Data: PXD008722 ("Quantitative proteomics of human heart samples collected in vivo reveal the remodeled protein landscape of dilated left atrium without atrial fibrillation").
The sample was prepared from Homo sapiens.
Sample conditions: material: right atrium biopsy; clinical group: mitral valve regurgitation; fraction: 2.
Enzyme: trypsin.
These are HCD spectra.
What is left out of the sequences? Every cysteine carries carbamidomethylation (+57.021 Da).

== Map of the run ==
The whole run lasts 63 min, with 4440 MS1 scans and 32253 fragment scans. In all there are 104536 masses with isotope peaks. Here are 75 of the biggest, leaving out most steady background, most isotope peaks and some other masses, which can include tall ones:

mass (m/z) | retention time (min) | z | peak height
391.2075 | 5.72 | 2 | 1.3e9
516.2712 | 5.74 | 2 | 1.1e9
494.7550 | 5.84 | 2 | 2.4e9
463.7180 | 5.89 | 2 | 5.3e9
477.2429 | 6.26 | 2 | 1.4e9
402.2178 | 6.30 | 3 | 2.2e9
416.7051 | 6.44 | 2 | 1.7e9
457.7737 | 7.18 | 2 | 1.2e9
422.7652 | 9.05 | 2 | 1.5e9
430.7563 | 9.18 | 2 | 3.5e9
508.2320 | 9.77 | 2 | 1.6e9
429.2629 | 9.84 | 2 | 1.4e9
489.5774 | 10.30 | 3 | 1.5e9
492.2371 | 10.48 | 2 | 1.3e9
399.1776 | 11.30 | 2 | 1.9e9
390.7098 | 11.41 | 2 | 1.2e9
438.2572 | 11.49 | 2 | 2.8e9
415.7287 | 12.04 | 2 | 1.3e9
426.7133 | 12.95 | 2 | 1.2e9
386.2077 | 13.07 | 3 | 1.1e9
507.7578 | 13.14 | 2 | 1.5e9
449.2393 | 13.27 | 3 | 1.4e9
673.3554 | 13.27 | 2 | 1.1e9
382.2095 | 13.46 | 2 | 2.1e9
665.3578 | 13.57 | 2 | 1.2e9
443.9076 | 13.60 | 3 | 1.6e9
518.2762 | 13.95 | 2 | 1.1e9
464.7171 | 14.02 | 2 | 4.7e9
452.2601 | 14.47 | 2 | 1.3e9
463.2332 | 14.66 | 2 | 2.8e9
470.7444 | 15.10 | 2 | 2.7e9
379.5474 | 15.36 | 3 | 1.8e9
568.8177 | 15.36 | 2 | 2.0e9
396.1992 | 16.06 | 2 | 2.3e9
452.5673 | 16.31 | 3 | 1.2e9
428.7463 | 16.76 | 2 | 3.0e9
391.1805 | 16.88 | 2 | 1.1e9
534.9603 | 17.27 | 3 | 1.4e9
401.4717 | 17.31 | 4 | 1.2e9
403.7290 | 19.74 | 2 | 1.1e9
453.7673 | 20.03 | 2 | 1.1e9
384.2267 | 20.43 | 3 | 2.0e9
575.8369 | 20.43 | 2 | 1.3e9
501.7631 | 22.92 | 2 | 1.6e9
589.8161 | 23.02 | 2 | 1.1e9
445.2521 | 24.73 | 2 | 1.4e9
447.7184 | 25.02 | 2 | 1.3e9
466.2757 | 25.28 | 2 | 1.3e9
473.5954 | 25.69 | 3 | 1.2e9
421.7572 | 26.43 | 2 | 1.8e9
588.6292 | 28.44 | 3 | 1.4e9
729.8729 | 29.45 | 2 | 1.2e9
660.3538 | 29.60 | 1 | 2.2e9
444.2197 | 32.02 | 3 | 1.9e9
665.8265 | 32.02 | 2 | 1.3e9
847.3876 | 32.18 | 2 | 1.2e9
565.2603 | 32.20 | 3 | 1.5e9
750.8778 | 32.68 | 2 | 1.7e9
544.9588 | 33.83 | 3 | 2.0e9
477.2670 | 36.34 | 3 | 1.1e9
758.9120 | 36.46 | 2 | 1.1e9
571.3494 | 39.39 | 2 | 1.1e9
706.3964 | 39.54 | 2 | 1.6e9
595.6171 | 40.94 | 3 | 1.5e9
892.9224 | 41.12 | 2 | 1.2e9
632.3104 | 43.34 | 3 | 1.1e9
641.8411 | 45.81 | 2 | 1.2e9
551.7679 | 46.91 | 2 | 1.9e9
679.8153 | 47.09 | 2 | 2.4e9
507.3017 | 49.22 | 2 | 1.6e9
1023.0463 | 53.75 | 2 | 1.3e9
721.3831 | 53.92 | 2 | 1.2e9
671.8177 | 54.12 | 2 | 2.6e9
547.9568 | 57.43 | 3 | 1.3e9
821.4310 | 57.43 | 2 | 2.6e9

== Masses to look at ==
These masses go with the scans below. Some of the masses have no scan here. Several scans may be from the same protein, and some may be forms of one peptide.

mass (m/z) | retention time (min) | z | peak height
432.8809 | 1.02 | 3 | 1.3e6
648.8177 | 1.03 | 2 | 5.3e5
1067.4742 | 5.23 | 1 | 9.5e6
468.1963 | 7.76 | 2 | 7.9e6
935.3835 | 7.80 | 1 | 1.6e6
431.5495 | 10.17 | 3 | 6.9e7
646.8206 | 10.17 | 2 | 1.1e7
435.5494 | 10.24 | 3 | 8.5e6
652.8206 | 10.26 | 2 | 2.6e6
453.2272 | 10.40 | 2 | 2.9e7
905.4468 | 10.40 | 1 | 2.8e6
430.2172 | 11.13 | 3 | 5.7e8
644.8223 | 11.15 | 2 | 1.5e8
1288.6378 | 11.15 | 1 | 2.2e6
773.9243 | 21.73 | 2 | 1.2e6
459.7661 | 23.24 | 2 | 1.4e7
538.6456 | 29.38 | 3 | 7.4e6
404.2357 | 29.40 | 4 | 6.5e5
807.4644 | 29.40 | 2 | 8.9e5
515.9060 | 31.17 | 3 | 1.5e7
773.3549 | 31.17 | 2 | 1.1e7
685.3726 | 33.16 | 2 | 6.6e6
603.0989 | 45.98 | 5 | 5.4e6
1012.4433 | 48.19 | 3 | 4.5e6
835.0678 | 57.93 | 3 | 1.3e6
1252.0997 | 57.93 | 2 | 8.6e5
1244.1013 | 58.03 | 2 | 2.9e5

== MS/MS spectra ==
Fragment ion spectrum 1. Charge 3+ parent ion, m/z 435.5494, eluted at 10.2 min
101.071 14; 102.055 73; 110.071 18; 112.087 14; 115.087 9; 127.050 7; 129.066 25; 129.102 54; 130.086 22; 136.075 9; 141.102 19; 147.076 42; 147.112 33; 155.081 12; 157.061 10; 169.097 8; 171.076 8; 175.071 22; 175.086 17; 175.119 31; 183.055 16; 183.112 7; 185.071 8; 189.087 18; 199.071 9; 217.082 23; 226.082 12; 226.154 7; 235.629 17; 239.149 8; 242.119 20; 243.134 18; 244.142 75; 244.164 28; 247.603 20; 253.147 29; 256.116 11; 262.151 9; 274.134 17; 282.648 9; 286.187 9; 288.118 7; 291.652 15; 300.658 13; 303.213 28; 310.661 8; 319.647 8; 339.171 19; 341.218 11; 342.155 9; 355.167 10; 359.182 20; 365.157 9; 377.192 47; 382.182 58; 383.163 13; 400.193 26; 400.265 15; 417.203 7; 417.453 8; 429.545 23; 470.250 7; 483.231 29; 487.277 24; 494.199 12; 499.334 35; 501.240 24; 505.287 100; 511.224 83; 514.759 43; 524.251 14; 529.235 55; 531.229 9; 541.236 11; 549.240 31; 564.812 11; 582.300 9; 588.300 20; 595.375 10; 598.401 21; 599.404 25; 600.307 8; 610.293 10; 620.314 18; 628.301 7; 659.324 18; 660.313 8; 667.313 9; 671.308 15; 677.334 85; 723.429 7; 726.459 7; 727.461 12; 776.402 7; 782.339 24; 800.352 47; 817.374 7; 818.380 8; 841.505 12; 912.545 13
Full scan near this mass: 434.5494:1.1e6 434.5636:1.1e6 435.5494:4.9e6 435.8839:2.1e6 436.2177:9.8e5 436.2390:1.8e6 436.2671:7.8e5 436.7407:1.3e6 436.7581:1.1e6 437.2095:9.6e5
Identified fragments: y1 +K (147.112), y2 +R (303.213), y3 +W[Oxidation] (505.287), y3++ (253.147), y4 +D (620.314), y4++ (310.661), y5 +G (677.334), y5++ (339.171), y6 +V (776.402), y9++ +NRE (588.300), b3 +ENR (400.193), b4 +E (529.235), b5 +V (628.301), b7 +GD (800.352), y1-H2O (129.102), y1-NH3 (130.086), y2-NH3 (286.187), y3-H2O (487.277), y5-H2O (659.324), y5-NH3 (660.313), b2-H2O (226.082), b3-H2O (382.182), b3-NH3 (383.163), b4-H2O (511.224), b4-H2O++ (256.116), b5-H2O (610.293), b6-H2O (667.313), b7-H2O (782.339), a1 (102.055), a4 (501.240), a5 (600.307), p-H2O+++ (429.545), int(W[Oxidation]R) (359.182), int(GDW[Oxidation]R) (531.229), imm R-NH3 (112.087)
Best candidate: ENREVGDW[Oxidation]RK [strong]

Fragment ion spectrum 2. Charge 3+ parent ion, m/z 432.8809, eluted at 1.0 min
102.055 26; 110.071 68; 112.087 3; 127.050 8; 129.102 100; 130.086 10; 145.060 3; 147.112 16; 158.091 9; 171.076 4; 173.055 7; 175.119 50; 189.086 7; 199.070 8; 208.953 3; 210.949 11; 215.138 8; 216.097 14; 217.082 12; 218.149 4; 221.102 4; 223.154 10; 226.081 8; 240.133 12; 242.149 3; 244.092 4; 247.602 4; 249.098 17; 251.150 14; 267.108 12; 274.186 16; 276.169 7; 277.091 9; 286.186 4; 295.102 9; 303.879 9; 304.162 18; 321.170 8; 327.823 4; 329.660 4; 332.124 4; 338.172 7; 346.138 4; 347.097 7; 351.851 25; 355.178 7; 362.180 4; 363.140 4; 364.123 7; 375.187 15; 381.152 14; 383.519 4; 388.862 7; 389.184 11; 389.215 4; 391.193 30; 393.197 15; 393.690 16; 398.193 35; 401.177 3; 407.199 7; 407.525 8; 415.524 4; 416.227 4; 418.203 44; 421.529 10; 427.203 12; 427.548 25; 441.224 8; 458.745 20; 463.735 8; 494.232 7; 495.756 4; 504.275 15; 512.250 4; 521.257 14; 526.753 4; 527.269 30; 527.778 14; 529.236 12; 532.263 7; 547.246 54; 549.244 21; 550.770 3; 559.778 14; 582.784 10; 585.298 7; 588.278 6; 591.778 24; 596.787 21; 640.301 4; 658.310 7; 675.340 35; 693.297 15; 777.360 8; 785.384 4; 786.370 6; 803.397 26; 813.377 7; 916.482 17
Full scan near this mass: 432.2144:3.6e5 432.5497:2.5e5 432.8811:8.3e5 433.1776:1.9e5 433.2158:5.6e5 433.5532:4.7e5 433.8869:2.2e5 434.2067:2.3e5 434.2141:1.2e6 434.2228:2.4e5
Identified fragments: y1 +R (175.119), y2 +E (304.162), y3 +N (418.203), y4 +E (547.246), y5 +K (675.340), y5++ (338.172), y6 +Q (803.397), y7 +L (916.482), y7++ (458.745), y8++ +H (527.269), y8+++ (351.851), b2 +NE (244.092), b3 +H (381.152), b4 +L (494.232), y1-NH3 (158.091), y3-NH3 (401.177), y4-H2O (529.236), y5-NH3 (658.310), y5-NH3++ (329.660), y6-H2O (785.384), y6-NH3 (786.370), y6-H2O++ (393.197), y6-NH3++ (393.690), y9-H2O++ (582.784), b2-H2O (226.081), b3-H2O (363.140), b3-NH3 (364.123), a2 (216.097), p-NH3+++ (427.203), imm E (102.055), imm H (110.071), imm R-NH3 (112.087)
Best candidate: NEHLQKENER [very strong]

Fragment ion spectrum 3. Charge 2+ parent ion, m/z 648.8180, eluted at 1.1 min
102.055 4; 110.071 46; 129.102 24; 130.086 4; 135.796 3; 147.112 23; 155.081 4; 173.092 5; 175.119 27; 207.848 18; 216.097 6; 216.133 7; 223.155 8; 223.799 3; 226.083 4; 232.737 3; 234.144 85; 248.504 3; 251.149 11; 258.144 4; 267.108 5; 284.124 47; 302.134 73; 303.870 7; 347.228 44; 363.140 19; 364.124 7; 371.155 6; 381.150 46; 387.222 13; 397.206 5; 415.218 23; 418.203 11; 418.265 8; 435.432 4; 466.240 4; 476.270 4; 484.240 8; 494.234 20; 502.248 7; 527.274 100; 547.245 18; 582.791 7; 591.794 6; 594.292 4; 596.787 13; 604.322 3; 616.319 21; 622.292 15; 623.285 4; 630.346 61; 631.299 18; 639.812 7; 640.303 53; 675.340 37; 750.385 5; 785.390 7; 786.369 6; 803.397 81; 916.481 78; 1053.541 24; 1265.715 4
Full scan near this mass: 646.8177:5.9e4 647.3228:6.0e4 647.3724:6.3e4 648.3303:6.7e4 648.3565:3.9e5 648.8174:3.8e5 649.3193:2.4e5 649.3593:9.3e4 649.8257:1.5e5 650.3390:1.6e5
Same neutral mass as scan 2, at another charge and at about the same time. The peaks in common include that scan's b4, y1, y3, y4, y5, y6, y7 and y8++.
Identified fragments: y1 +R (175.119), y3 +NE (418.203), y4 +E (547.245), y5 +K (675.340), y6 +Q (803.397), y7 +L (916.481), y8 +H (1053.541), y8++ (527.274), y9++ +E (591.794), b3 +NEH (381.150), b4 +L (494.234), b5 +Q (622.292), b6 +K (750.385), y6-H2O (785.390), y6-NH3 (786.369), y9-H2O++ (582.791), b2-H2O (226.083), b3-H2O (363.140), b3-NH3 (364.124), a2 (216.097), a4 (466.240), p-H2O++ (639.812), p-NH3++ (640.303), int(HL-CO) (223.155), int(HL) (251.149), int(KE) (258.144), int(EH) (267.108), imm E (102.055), imm H (110.071)
Best candidate: NEHLQKENER [very strong]

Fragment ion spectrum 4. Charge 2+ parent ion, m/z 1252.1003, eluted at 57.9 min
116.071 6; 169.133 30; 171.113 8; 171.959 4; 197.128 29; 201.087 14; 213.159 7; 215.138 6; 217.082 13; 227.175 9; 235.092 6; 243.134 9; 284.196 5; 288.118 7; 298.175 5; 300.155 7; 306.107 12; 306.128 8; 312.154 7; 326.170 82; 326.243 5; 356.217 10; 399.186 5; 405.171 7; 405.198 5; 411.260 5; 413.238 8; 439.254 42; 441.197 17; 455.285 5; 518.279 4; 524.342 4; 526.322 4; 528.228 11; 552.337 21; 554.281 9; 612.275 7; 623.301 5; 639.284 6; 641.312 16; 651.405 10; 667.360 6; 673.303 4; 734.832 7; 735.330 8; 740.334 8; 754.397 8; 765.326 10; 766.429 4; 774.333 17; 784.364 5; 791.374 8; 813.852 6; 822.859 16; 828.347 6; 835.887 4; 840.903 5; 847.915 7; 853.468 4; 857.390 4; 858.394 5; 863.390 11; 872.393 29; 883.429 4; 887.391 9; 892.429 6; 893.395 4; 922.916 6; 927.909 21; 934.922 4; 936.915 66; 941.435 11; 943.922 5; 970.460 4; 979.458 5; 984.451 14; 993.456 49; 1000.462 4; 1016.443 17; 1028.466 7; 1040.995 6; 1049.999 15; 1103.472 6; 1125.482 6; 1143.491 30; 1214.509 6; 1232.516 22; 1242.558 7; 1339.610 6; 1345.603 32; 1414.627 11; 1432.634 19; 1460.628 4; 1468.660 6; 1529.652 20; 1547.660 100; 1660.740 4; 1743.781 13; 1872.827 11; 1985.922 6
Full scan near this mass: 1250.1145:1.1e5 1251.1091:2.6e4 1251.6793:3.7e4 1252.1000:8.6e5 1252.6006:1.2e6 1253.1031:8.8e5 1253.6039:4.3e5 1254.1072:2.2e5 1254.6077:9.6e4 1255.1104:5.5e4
Identified fragments: y2 +ES (235.092), y3 +A (306.128), y4 +V (405.198), y5 +L (518.279), b2 +SW[Dioxidation] (306.107), b3 +V (405.171), b5 +PH (639.284), b6 +T (740.334), b8 +FE (1016.443), b9 +S (1103.472), b10 +E (1232.516), b11 +L (1345.603), b11++ (673.303), b12 +S (1432.634), b13 +D (1547.660), b13++ (774.333), b14++ +P (822.859), b15 +V (1743.781), b15++ (872.393), b16 +E (1872.827), b16++ (936.915), b17 +L (1985.922), b17++ (993.456), b18++ +L (1049.999), y2-H2O (217.082), y3-H2O (288.118), b10-H2O (1214.509), b12-H2O (1414.627), b13-H2O (1529.652), b13-H2O++ (765.326), b14-H2O++ (813.852), b15-H2O++ (863.390), b16-H2O++ (927.909), b17-H2O++ (984.451), b18-H2O++ (1040.995), int(VP-CO) (169.133), int(VA) (171.113), int(VP) (197.128), int(AE) (201.087), int(LV) (213.159), int(EL-CO) (215.138), int(LL) (227.175), int(EL) (243.134), int(LVA) (284.196), int(VAE) (300.155), int(DPV) (312.154), int(PVE) (326.170), int(LLV) (326.243), int(ELL) (356.217), int(SDPV) (399.186), int(LVAE) (413.238), int(PVEL) (439.254), int(DPVE) (441.197), int(VELL) (455.285), int(PVELL) (552.337), int(PHTFE) (612.275), int(PVELLV) (651.405)
Best candidate: SW[Dioxidation]VPHTFESELSDPVELLVAES [strong]

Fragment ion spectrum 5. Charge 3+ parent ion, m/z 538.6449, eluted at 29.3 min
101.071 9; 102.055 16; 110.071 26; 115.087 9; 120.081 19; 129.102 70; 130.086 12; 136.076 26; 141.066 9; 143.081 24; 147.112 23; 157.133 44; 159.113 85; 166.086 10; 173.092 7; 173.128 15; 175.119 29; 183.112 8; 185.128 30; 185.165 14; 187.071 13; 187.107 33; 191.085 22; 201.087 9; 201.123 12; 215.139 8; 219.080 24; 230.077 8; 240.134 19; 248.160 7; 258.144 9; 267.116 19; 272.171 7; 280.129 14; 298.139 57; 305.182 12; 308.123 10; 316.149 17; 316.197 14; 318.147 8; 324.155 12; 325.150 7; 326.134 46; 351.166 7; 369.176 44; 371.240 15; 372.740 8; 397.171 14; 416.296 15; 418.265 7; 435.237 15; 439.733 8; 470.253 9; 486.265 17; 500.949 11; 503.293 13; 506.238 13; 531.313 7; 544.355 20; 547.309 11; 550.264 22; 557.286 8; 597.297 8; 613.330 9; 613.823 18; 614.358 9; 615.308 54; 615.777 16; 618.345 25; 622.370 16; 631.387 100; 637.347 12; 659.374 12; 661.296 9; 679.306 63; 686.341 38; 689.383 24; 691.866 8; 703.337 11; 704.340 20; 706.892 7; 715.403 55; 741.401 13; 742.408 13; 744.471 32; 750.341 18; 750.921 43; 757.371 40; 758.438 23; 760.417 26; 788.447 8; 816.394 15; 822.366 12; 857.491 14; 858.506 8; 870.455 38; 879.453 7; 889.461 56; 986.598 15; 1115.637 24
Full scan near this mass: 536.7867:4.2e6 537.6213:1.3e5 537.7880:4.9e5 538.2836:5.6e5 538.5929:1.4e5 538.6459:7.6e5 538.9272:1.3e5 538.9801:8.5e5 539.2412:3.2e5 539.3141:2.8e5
Identified fragments: y1 +K (147.112), y3 +IR (416.296), y4 +Q (544.355), y5 +S (631.387), y5++ (316.197), y6 +L (744.471), y6++ (372.740), y8 +EL (986.598), y9 +E (1115.637), y10++ +K (622.370), y12++ +GE (715.403), y13++ +A (750.921), y13+++ (500.949), b2 +LA (185.128), b7 (757.371), b8 +L (870.455), y1-H2O (129.102), y1-NH3 (130.086), y5-NH3 (614.358), y12-NH3++ (706.892), y13-NH3++ (742.408), a2 (157.133), imm Q (101.071), imm E (102.055)
Best candidate: LAGEKEELLSQIRK [very strong]

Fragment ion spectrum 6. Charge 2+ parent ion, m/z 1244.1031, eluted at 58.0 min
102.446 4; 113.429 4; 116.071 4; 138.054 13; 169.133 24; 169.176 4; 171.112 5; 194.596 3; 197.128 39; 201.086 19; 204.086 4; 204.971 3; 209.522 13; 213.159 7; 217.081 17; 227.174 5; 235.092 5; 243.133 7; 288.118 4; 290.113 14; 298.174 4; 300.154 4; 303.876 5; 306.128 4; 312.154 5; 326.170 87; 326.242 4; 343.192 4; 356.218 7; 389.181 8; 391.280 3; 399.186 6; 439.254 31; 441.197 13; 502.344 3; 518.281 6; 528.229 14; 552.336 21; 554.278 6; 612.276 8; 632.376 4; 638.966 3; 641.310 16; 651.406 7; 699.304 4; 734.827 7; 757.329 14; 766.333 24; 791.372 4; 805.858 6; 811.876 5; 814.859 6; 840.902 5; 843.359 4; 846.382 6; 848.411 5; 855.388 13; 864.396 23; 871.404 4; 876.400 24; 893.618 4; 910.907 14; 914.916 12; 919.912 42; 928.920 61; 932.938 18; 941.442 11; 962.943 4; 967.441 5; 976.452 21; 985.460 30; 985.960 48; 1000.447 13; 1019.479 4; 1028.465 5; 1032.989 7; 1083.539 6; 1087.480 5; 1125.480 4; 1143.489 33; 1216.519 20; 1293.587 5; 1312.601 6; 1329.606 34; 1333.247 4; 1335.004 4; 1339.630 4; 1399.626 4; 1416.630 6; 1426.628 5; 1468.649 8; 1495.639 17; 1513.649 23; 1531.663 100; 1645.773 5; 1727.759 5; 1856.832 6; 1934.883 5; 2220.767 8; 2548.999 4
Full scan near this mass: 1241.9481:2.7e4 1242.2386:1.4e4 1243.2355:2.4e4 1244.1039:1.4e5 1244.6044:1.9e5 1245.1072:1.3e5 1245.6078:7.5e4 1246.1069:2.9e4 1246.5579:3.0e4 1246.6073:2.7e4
Against scan 4, the neutral mass is about 15.99 Da lighter. Shared peaks include scan 4's y2, y3 and y5. Shifted by that mass: that scan's b2 to 290.113, b3 to 389.181, b8 to 1000.447, b9 to 1087.480, b10 to 1216.519.
Identified fragments: y2 +ES (235.092), y3 +A (306.128), y5 +LV (518.281), b2 +SW[Oxidation] (290.113), b3 +V (389.181), b7 (871.404), b8 +E (1000.447), b9 +S (1087.480), b10 +E (1216.519), b11 +L (1329.606), b12 +S (1416.630), b13 +D (1531.663), b13++ (766.333), b14++ +P (814.859), b15 +V (1727.759), b15++ (864.396), b16 +E (1856.832), b16++ (928.920), b17++ +L (985.460), y2-H2O (217.081), y3-H2O (288.118), b13-H2O (1513.649), b13-H2O++ (757.329), b14-H2O++ (805.858), b15-H2O++ (855.388), b16-H2O++ (919.912), b17-H2O++ (976.452), b18-H2O++ (1032.989), int(VP-CO) (169.133), int(VA) (171.112), int(VP) (197.128), int(AE) (201.086), int(LV) (213.159), int(LL) (227.174), int(EL) (243.133), int(VAE) (300.154), int(DPV) (312.154), int(PVE) (326.170), int(LLV) (326.242), int(ELL) (356.218), int(SDPV) (399.186), int(PVEL) (439.254), int(DPVE) (441.197), int(PVELL) (552.336), int(PHTFE) (612.276), int(PVELLV) (651.406), int(PHTFES) (699.304), b17++ iso1 (985.960)
Best candidate: SW[Oxidation]VPHTFESELSDPVELLVAES [moderate]

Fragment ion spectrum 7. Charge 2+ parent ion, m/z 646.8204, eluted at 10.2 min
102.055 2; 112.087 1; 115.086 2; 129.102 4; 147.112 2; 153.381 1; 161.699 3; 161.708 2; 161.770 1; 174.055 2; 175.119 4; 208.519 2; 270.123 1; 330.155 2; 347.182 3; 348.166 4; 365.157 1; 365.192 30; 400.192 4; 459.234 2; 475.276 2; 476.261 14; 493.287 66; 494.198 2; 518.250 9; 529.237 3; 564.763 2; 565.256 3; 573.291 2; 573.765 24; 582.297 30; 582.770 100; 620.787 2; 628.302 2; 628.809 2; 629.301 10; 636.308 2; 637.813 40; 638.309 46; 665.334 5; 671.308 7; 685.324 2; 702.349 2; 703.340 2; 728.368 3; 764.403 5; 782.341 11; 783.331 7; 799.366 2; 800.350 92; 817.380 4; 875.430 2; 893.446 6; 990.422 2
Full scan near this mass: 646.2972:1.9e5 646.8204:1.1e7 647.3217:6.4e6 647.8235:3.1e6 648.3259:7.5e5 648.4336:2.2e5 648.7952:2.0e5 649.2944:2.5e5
Against scan 1, this peptide measures about 12.00 Da lighter. Recurring here: scan 1's b3, b4, b5, b7 and y1. Moved by the same mass, divided by the ion's charge: that scan's y3 to 493.287, y5 to 665.334, y6 to 764.403, y9++ to 582.297.
Identified fragments: y1 +K (147.112), y3 +W[Trp->Kynurenin]R (493.287), y5 +GD (665.334), y6 +V (764.403), y7 +E (893.446), y9++ +NR (582.297), b3 +ENR (400.192), b4 +E (529.237), b5 +V (628.302), b6 +G (685.324), b7 +D (800.350), b8 +W[Trp->Kynurenin] (990.422), b9++ +R (573.765), y1-H2O (129.102), y3-H2O (475.276), y3-NH3 (476.261), y7-H2O (875.430), y9-H2O++ (573.291), b7-H2O (782.341), b7-NH3 (783.331), b9-H2O++ (564.763), b9-NH3++ (565.256), a1 (102.055), p-H2O++ (637.813), p-NH3++ (638.309), int(W[Trp->Kynurenin]R) (347.182), imm R-NH3 (112.087)
Best candidate: ENREVGDW[Trp->Kynurenin]RK [strong]

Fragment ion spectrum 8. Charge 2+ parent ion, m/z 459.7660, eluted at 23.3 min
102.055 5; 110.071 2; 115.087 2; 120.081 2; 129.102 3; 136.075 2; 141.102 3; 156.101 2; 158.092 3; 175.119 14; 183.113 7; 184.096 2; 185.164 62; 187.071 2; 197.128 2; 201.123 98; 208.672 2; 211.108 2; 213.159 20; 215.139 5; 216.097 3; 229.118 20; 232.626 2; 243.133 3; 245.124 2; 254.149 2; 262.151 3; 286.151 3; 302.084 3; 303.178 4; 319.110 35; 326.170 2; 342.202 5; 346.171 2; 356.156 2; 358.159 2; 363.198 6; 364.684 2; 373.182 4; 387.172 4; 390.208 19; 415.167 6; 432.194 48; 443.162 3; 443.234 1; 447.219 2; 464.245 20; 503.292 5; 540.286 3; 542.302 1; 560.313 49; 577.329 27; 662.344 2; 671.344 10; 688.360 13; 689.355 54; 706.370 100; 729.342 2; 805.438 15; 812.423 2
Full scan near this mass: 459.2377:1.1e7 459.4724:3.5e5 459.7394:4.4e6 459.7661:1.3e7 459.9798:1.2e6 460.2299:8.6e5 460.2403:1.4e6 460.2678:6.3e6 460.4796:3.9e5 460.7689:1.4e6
Identified fragments: y1 +R (175.119), y2 +S (262.151), y3 +T (363.198), y4 +T (464.245), y4++ (232.626), y5 +L (577.329), y6 +E (706.370), y7 +V (805.438), b2 +LV (213.159), b3 +E (342.202), y1-NH3 (158.092), y2-NH3 (245.124), y3-NH3 (346.171), y4-NH3 (447.219), y6-H2O (688.360), a2 (185.164), int(LT-H2O) (197.128), int(LT) (215.139), int(EL) (243.133), imm E (102.055)
Best candidate: LVELTTSR [very strong]
Apparently also in the isolation window: DLEGLSQR (2+), giving b2 (229.118), y2 (303.178), b3 (358.159), y3 (390.208), y4 (503.292), y5 (560.313), y6 (689.355)

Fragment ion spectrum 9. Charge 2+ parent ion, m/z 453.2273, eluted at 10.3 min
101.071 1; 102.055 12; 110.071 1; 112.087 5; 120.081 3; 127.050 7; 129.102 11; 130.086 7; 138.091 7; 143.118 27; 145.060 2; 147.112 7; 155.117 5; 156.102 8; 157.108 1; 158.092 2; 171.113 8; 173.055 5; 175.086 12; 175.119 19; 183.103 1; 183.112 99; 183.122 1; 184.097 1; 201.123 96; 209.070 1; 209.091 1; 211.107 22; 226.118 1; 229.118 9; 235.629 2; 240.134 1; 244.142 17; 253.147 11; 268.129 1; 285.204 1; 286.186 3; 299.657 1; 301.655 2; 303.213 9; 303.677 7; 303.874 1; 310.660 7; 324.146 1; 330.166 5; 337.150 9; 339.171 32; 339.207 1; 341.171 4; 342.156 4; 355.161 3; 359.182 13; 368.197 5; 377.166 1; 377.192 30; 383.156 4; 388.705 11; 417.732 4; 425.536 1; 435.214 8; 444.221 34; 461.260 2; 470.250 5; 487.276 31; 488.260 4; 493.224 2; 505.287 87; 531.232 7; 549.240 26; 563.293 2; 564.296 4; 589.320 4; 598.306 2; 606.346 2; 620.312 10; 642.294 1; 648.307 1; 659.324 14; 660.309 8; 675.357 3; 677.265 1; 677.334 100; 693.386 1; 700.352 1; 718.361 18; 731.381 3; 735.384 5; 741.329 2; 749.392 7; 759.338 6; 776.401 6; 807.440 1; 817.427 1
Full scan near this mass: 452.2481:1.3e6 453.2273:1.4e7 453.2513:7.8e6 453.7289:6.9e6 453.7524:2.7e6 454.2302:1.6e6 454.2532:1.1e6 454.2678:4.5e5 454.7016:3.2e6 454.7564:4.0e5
Compared with scan 1, this peptide measures about 399.19 Da lighter. Shared peaks include that scan's y1, y2, y3, y4, y4++, y5, y5++ and y6. Shifted by that mass, divided by the ion's charge: scan 1's b5 to 229.118 (b2 here), y9++ to 388.705 (y6++ here).
Identified fragments: y1 +K (147.112), y2 +R (303.213), y3 +W[Oxidation] (505.287), y4 +D (620.312), y4++ (310.660), y5 +G (677.334), y5++ (339.171), y6 +V (776.401), y6++ (388.705), b2 +EV (229.118), b6 (759.338), y1-H2O (129.102), y1-NH3 (130.086), y2-H2O (285.204), y2-NH3 (286.186), y3-H2O (487.276), y3-NH3 (488.260), y4-H2O++ (301.655), y5-H2O (659.324), y5-NH3 (660.309), y5-H2O++ (330.166), b2-H2O (211.107), b3-H2O (268.129), b4-H2O (383.156), b6-H2O (741.329), a1 (102.055), a2 (201.123), p-H2O++ (444.221), int(GD-CO) (145.060), int(GD) (173.055), int(W[Oxidation]R) (359.182), int(GDW[Oxidation]R) (531.232), imm R-NH3 (112.087)
Best candidate: EVGDW[Oxidation]RK [strong]

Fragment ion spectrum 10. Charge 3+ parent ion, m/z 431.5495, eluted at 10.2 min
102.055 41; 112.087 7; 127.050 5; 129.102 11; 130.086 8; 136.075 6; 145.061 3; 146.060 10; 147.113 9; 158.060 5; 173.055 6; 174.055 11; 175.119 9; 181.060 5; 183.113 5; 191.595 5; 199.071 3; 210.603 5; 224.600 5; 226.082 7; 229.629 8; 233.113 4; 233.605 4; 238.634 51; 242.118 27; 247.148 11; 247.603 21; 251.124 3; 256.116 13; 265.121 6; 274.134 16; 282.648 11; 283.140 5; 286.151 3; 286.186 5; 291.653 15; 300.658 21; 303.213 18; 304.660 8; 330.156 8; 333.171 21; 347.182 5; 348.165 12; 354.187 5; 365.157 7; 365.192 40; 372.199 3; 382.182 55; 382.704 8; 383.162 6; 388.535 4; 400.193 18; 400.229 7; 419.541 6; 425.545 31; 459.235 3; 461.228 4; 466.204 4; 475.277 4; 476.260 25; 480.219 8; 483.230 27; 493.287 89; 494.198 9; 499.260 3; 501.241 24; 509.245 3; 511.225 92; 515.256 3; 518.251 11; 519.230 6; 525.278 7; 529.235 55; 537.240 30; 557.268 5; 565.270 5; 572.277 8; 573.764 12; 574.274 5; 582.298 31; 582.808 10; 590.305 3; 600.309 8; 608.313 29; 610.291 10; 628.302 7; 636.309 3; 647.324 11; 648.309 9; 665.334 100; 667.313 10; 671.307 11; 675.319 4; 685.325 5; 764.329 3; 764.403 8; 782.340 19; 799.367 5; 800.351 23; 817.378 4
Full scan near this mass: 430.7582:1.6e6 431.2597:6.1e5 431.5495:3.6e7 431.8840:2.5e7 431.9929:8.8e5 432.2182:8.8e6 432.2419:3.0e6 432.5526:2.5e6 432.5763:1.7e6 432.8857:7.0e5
The same neutral mass as scan 7, in a different charge state and at about the same time. The peaks in common include scan 7's b6, b7, b9++, y1, y3, y5, y6 and y9++.
Identified fragments: y1 +K (147.113), y2 +R (303.213), y3 +W[Trp->Kynurenin] (493.287), y3++ (247.148), y4 +D (608.313), y4++ (304.660), y5 +G (665.334), y5++ (333.171), y6 +V (764.403), y6++ (382.704), y8++ +RE (525.278), y9++ +N (582.298), y9+++ (388.535), b3 +ENR (400.193), b4 +E (529.235), b4++ (265.121), b5 +V (628.302), b6 +G (685.325), b7 +D (800.351), b9++ +W[Trp->Kynurenin]R (573.764), y1-H2O (129.102), y1-NH3 (130.086), y2-NH3 (286.186), y3-H2O (475.277), y3-NH3 (476.260), y3-NH3++ (238.634), y4-H2O (590.305), y5-H2O (647.324), y5-NH3 (648.309), b2-H2O (226.082), b3-H2O (382.182), b3-NH3 (383.162), b3-H2O++ (191.595), b4-H2O (511.225), b4-H2O++ (256.116), b5-H2O (610.291), b6-H2O (667.313), b7-H2O (782.340), a1 (102.055), a3 (372.199), a4 (501.241), a5 (600.309), p-H2O+++ (425.545), int(GD-CO) (145.061), int(GD) (173.055), int(RE) (286.151), int(W[Trp->Kynurenin]R) (347.182), int(NREV) (499.260), int(GDW[Trp->Kynurenin]R) (519.230), imm R-NH3 (112.087)
Best candidate: ENREVGDW[Trp->Kynurenin]RK [strong]

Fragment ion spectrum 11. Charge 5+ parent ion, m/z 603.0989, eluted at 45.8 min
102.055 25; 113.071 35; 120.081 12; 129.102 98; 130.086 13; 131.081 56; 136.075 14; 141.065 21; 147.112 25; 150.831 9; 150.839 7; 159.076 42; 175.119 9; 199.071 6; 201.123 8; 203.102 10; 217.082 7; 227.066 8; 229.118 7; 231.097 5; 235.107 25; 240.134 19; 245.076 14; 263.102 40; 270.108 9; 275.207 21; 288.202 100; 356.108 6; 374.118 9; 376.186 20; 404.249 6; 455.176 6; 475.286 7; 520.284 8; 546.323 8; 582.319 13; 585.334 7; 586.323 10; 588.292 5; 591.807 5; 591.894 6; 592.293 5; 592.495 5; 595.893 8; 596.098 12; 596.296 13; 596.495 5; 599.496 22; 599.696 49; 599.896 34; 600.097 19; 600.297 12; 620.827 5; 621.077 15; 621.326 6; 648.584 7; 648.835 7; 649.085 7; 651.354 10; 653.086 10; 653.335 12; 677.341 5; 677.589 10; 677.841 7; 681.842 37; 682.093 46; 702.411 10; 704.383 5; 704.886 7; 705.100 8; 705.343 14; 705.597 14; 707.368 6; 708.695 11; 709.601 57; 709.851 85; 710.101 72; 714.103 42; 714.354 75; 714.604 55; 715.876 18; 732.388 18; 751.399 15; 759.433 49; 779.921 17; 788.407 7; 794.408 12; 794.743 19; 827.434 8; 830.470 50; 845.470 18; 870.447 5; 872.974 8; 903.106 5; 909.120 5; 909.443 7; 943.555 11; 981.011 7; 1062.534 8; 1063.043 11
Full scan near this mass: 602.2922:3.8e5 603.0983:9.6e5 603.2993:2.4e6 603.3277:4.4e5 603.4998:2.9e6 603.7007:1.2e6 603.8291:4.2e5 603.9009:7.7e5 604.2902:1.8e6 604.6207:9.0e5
Identified fragments: no ion series assigned
Best candidate: no reliable match
Seems to contain ions of: DFLAGGVAAAVSK (2+), giving y1 (147.112), b2 (263.102), b3 (376.186), y4 (404.249), y5 (475.286), y6 (546.323), y8 (702.411), y9 (759.433), y10 (830.470), y11 (943.555)

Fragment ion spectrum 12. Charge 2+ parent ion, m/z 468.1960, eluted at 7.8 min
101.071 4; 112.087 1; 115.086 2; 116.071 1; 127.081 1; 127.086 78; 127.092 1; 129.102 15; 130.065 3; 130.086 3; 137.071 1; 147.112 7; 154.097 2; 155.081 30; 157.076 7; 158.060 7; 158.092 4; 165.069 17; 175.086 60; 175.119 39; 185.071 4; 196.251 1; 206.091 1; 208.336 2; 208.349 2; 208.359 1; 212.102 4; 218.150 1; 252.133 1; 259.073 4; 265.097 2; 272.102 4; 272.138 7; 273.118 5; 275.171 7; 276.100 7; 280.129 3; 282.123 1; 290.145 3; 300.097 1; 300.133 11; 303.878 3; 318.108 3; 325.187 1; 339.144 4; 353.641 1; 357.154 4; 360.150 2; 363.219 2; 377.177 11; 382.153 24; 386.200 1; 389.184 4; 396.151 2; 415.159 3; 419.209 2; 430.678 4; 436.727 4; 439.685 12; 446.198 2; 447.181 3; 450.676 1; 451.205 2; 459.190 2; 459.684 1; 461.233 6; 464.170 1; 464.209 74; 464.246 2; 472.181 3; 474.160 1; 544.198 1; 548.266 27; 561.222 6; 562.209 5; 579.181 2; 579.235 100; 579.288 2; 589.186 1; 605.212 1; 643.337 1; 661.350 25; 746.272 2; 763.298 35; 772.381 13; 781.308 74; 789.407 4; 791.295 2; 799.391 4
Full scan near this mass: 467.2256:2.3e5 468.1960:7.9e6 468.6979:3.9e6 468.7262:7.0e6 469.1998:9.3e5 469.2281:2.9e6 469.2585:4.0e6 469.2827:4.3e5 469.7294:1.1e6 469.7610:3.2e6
Identified fragments: y1 +R (175.119), y2 +D (290.145), y3 +S (377.177), y4 +S (464.209), y5 +D (579.235), y6 +W[Oxidation] (781.308), y7++ +P (439.685), b2 +GP (155.081), b3 +W[Oxidation] (357.154), b4 +D (472.181), y1-NH3 (158.092), y2-H2O (272.138), y2-NH3 (273.118), y3-NH3 (360.150), y4-H2O (446.198), y4-NH3 (447.181), y5-H2O (561.222), y5-NH3 (562.209), y6-H2O (763.298), y6-H2O++ (382.153), y7-H2O++ (430.678), b2-H2O (137.071), b3-H2O (339.144), a2 (127.086), p-H2O++ (459.190), p-NH3++ (459.684), int(PW[Oxidation]) (300.133), int(W[Oxidation]D) (318.108), int(PW[Oxidation]D) (415.159), imm R-NH3 (112.087)
Best candidate: GPW[Oxidation]DSSDR [strong]

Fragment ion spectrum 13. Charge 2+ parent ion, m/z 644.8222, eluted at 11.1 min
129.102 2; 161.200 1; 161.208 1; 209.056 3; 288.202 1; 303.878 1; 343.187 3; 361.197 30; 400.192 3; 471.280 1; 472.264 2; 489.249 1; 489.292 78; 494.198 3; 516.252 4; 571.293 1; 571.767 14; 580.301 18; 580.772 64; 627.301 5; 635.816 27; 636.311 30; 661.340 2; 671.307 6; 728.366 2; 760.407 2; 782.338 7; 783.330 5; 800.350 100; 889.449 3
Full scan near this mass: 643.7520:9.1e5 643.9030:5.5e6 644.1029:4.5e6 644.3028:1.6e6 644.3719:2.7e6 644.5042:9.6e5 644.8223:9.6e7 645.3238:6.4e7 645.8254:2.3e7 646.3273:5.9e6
Against scan 7, this peptide measures about 4.00 Da lighter. The peaks in common include that scan's b3 and b7. Moved by the same mass, divided by the ion's charge: scan 7's b9++ to 571.767, y3 to 489.292, y5 to 661.340, y6 to 760.407, y7 to 889.449.
Identified fragments: y3 +WRK (489.292), y5 +GD (661.340), y6 +V (760.407), y7 +E (889.449), y9++ +NR (580.301), b3 +ENR (400.192), b7 (800.350), b9++ +WR (571.767), y1-H2O (129.102), y3-H2O (471.280), y3-NH3 (472.264), y9-H2O++ (571.293), b7-H2O (782.338), b7-NH3 (783.330), p-H2O++ (635.816), p-NH3++ (636.311), int(WR) (343.187)
Best candidate: ENREVGDWRK [very strong]

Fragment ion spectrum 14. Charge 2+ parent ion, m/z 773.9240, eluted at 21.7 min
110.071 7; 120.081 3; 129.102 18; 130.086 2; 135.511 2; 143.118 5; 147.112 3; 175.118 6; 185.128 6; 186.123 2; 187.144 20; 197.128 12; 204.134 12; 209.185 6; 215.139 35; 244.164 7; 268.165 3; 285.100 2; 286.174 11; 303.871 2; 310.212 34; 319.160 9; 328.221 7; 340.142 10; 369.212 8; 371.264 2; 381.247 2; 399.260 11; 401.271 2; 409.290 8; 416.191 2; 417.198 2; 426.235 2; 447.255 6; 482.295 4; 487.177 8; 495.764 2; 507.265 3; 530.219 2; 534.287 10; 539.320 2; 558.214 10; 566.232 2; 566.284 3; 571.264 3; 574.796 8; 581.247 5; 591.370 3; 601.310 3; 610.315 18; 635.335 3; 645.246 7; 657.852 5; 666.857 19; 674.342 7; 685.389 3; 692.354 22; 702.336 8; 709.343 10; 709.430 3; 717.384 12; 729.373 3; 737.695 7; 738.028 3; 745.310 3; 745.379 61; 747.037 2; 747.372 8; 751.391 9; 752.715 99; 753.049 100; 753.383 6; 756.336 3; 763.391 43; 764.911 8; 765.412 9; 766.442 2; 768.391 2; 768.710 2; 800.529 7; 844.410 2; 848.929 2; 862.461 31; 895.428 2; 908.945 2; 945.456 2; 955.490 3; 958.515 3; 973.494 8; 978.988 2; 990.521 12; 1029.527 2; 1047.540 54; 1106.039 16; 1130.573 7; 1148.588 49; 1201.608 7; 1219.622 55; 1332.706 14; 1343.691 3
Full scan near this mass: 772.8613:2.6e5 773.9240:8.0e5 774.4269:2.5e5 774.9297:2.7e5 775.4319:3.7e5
Identified fragments: y1 +K (147.112), y2 +G (204.134), y3 +D (319.160), y4 +K (447.255), y5 +S (534.287), y6 +T (635.335), y7 +G (692.354), y8 +A (763.391), y9 +V (862.461), y10 +Q (990.521), y10++ (495.764), y11 +G (1047.540), y12 +T (1148.588), y12++ (574.796), y13 +A (1219.622), y13++ (610.315), y14 +I (1332.706), y14++ (666.857), y15++ +T (717.384), b2 +IT (215.139), b3 +I (328.221), b4 +A (399.260), b7 +TGQ (685.389), y1-H2O (129.102), y1-NH3 (130.086), y2-H2O (186.123), y7-H2O (674.342), y8-H2O (745.379), y10-NH3 (973.494), y11-H2O (1029.527), y12-H2O (1130.573), y12-NH3++ (566.284), y13-H2O (1201.608), y13-H2O++ (601.310), y14-H2O++ (657.852), b2-H2O (197.128), b3-H2O (310.212), b4-H2O (381.247), b5-H2O (482.295), b6-H2O (539.320), b8-H2O (766.442), a2 (187.144), a4 (371.264), p-H2O++ (764.911), p-NH3++ (765.412), int(IA) (185.128), int(TIA-H2O) (268.165), int(TIA) (286.174)
Best candidate: ITIATGQVAGTSKDGK [very strong]

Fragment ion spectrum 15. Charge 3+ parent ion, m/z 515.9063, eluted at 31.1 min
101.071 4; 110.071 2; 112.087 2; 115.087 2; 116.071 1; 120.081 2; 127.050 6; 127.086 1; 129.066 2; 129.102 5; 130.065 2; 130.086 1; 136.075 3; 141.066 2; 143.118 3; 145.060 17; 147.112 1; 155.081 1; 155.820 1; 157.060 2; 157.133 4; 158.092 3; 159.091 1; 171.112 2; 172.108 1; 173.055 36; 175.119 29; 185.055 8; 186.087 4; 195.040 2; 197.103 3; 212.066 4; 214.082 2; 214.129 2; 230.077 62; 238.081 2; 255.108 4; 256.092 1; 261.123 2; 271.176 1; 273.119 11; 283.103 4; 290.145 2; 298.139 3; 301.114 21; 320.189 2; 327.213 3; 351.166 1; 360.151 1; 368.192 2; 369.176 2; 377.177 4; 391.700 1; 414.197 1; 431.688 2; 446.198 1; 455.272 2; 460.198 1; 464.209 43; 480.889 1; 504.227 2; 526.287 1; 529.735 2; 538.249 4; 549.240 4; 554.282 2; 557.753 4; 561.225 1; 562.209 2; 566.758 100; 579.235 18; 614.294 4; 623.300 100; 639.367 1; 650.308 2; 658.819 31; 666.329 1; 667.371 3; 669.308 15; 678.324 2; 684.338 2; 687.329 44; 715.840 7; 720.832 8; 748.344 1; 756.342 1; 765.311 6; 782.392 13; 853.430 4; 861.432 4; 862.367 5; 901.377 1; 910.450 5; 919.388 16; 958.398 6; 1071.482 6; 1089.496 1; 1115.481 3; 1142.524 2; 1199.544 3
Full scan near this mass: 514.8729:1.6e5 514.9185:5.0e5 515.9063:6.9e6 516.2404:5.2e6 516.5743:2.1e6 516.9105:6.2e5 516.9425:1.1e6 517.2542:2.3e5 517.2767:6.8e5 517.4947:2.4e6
Against scan 12, this peptide measures about 610.32 Da heavier. The peaks in common include that scan's y1, y2, y3, y4 and y5.
Identified fragments: y1 +R (175.119), y2 +D (290.145), y3 +S (377.177), y4 +S (464.209), y5 +D (579.235), y6 +W (765.311), y7 +P (862.367), y7++ (431.688), y8 +G (919.388), y8++ (460.198), y9++ +R (538.249), y10++ +G (566.758), y11++ +L (623.300), y12++ +A (658.819), y13++ +G (687.329), y14++ +G (715.840), b2 +DG (173.055), b3 +G (230.077), b4 +A (301.114), b5 +L (414.197), b8 +GRG (684.338), y1-NH3 (158.092), y2-NH3 (273.119), y3-NH3 (360.151), y4-H2O (446.198), y5-H2O (561.225), y5-NH3 (562.209), y8-H2O (901.377), y9-NH3++ (529.735), y10-NH3 (1115.481), y10-H2O++ (557.753), y11-H2O++ (614.294), y12-NH3++ (650.308), y13-H2O++ (678.324), b3-H2O (212.066), b4-H2O (283.103), b8-H2O (666.329), a2 (145.060), int(GA-CO) (101.071), int(GP-CO) (127.086), int(GA) (129.066), int(LG-CO) (143.118), int(GP) (155.081), int(LG) (171.112), int(GGA) (186.087), int(GR) (214.129), int(LGR) (327.213), imm R-NH3 (112.087), imm W (159.091)
Best candidate: DGGALGRGPWDSSDR [very strong]

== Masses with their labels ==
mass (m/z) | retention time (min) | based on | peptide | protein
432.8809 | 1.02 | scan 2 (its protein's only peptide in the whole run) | NEHLQKENER | XRCC4 (rests on one peptide)
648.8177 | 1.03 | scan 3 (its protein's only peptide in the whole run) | NEHLQKENER | XRCC4 (rests on one peptide)
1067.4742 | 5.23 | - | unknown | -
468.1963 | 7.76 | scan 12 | GPW[Oxidation]DSSDR | NPPA
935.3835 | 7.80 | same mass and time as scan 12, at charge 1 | GPW[Oxidation]DSSDR | NPPA
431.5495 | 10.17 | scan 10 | ENREVGDW[Trp->Kynurenin]RK | TNNI3
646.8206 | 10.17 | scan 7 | ENREVGDW[Trp->Kynurenin]RK | TNNI3
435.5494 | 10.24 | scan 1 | ENREVGDW[Oxidation]RK | TNNI3
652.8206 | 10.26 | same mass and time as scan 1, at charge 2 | ENREVGDW[Oxidation]RK | TNNI3
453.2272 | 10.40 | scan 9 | EVGDW[Oxidation]RK | TNNI3 (or a close relative)
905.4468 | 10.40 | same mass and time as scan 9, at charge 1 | EVGDW[Oxidation]RK | TNNI3 (or a close relative)
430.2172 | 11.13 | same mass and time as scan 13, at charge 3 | ENREVGDWRK | TNNI3
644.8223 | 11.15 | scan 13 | ENREVGDWRK | TNNI3
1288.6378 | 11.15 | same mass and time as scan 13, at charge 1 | ENREVGDWRK | TNNI3
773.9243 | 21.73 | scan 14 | ITIATGQVAGTSKDGK | EML1
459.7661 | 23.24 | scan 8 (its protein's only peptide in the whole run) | LVELTTSR | SBK3 (rests on one peptide)
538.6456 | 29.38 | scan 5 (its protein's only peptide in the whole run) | LAGEKEELLSQIRK | LRRFIP2 (rests on one peptide)
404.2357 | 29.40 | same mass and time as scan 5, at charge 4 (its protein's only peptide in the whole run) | LAGEKEELLSQIRK | LRRFIP2 (rests on one peptide)
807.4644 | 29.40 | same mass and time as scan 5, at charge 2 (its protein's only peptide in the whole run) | LAGEKEELLSQIRK | LRRFIP2 (rests on one peptide)
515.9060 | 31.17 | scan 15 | DGGALGRGPWDSSDR | NPPA
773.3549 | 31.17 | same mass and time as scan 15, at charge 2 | DGGALGRGPWDSSDR | NPPA
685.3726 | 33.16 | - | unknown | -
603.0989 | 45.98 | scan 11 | unknown | -
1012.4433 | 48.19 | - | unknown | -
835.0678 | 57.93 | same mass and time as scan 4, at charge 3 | SW[Dioxidation]VPHTFESELSDPVELLVAES | A1BG
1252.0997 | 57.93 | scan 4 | SW[Dioxidation]VPHTFESELSDPVELLVAES | A1BG
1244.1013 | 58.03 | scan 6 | SW[Oxidation]VPHTFESELSDPVELLVAES (uncertain) | A1BG, if the peptide is right

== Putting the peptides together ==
- Scans 1, 7, 9, 10 and 13: 2 peptides of Troponin I, cardiac muscle (TNNI3, P19429). These scans cover residues 184-193 of its 210 residues. 1 of the peptides could also come from a close relative.
- Scans 12 and 15: 2 peptides of Natriuretic peptides A (NPPA, P01160). These scans cover residues 93-107 of its 151 residues.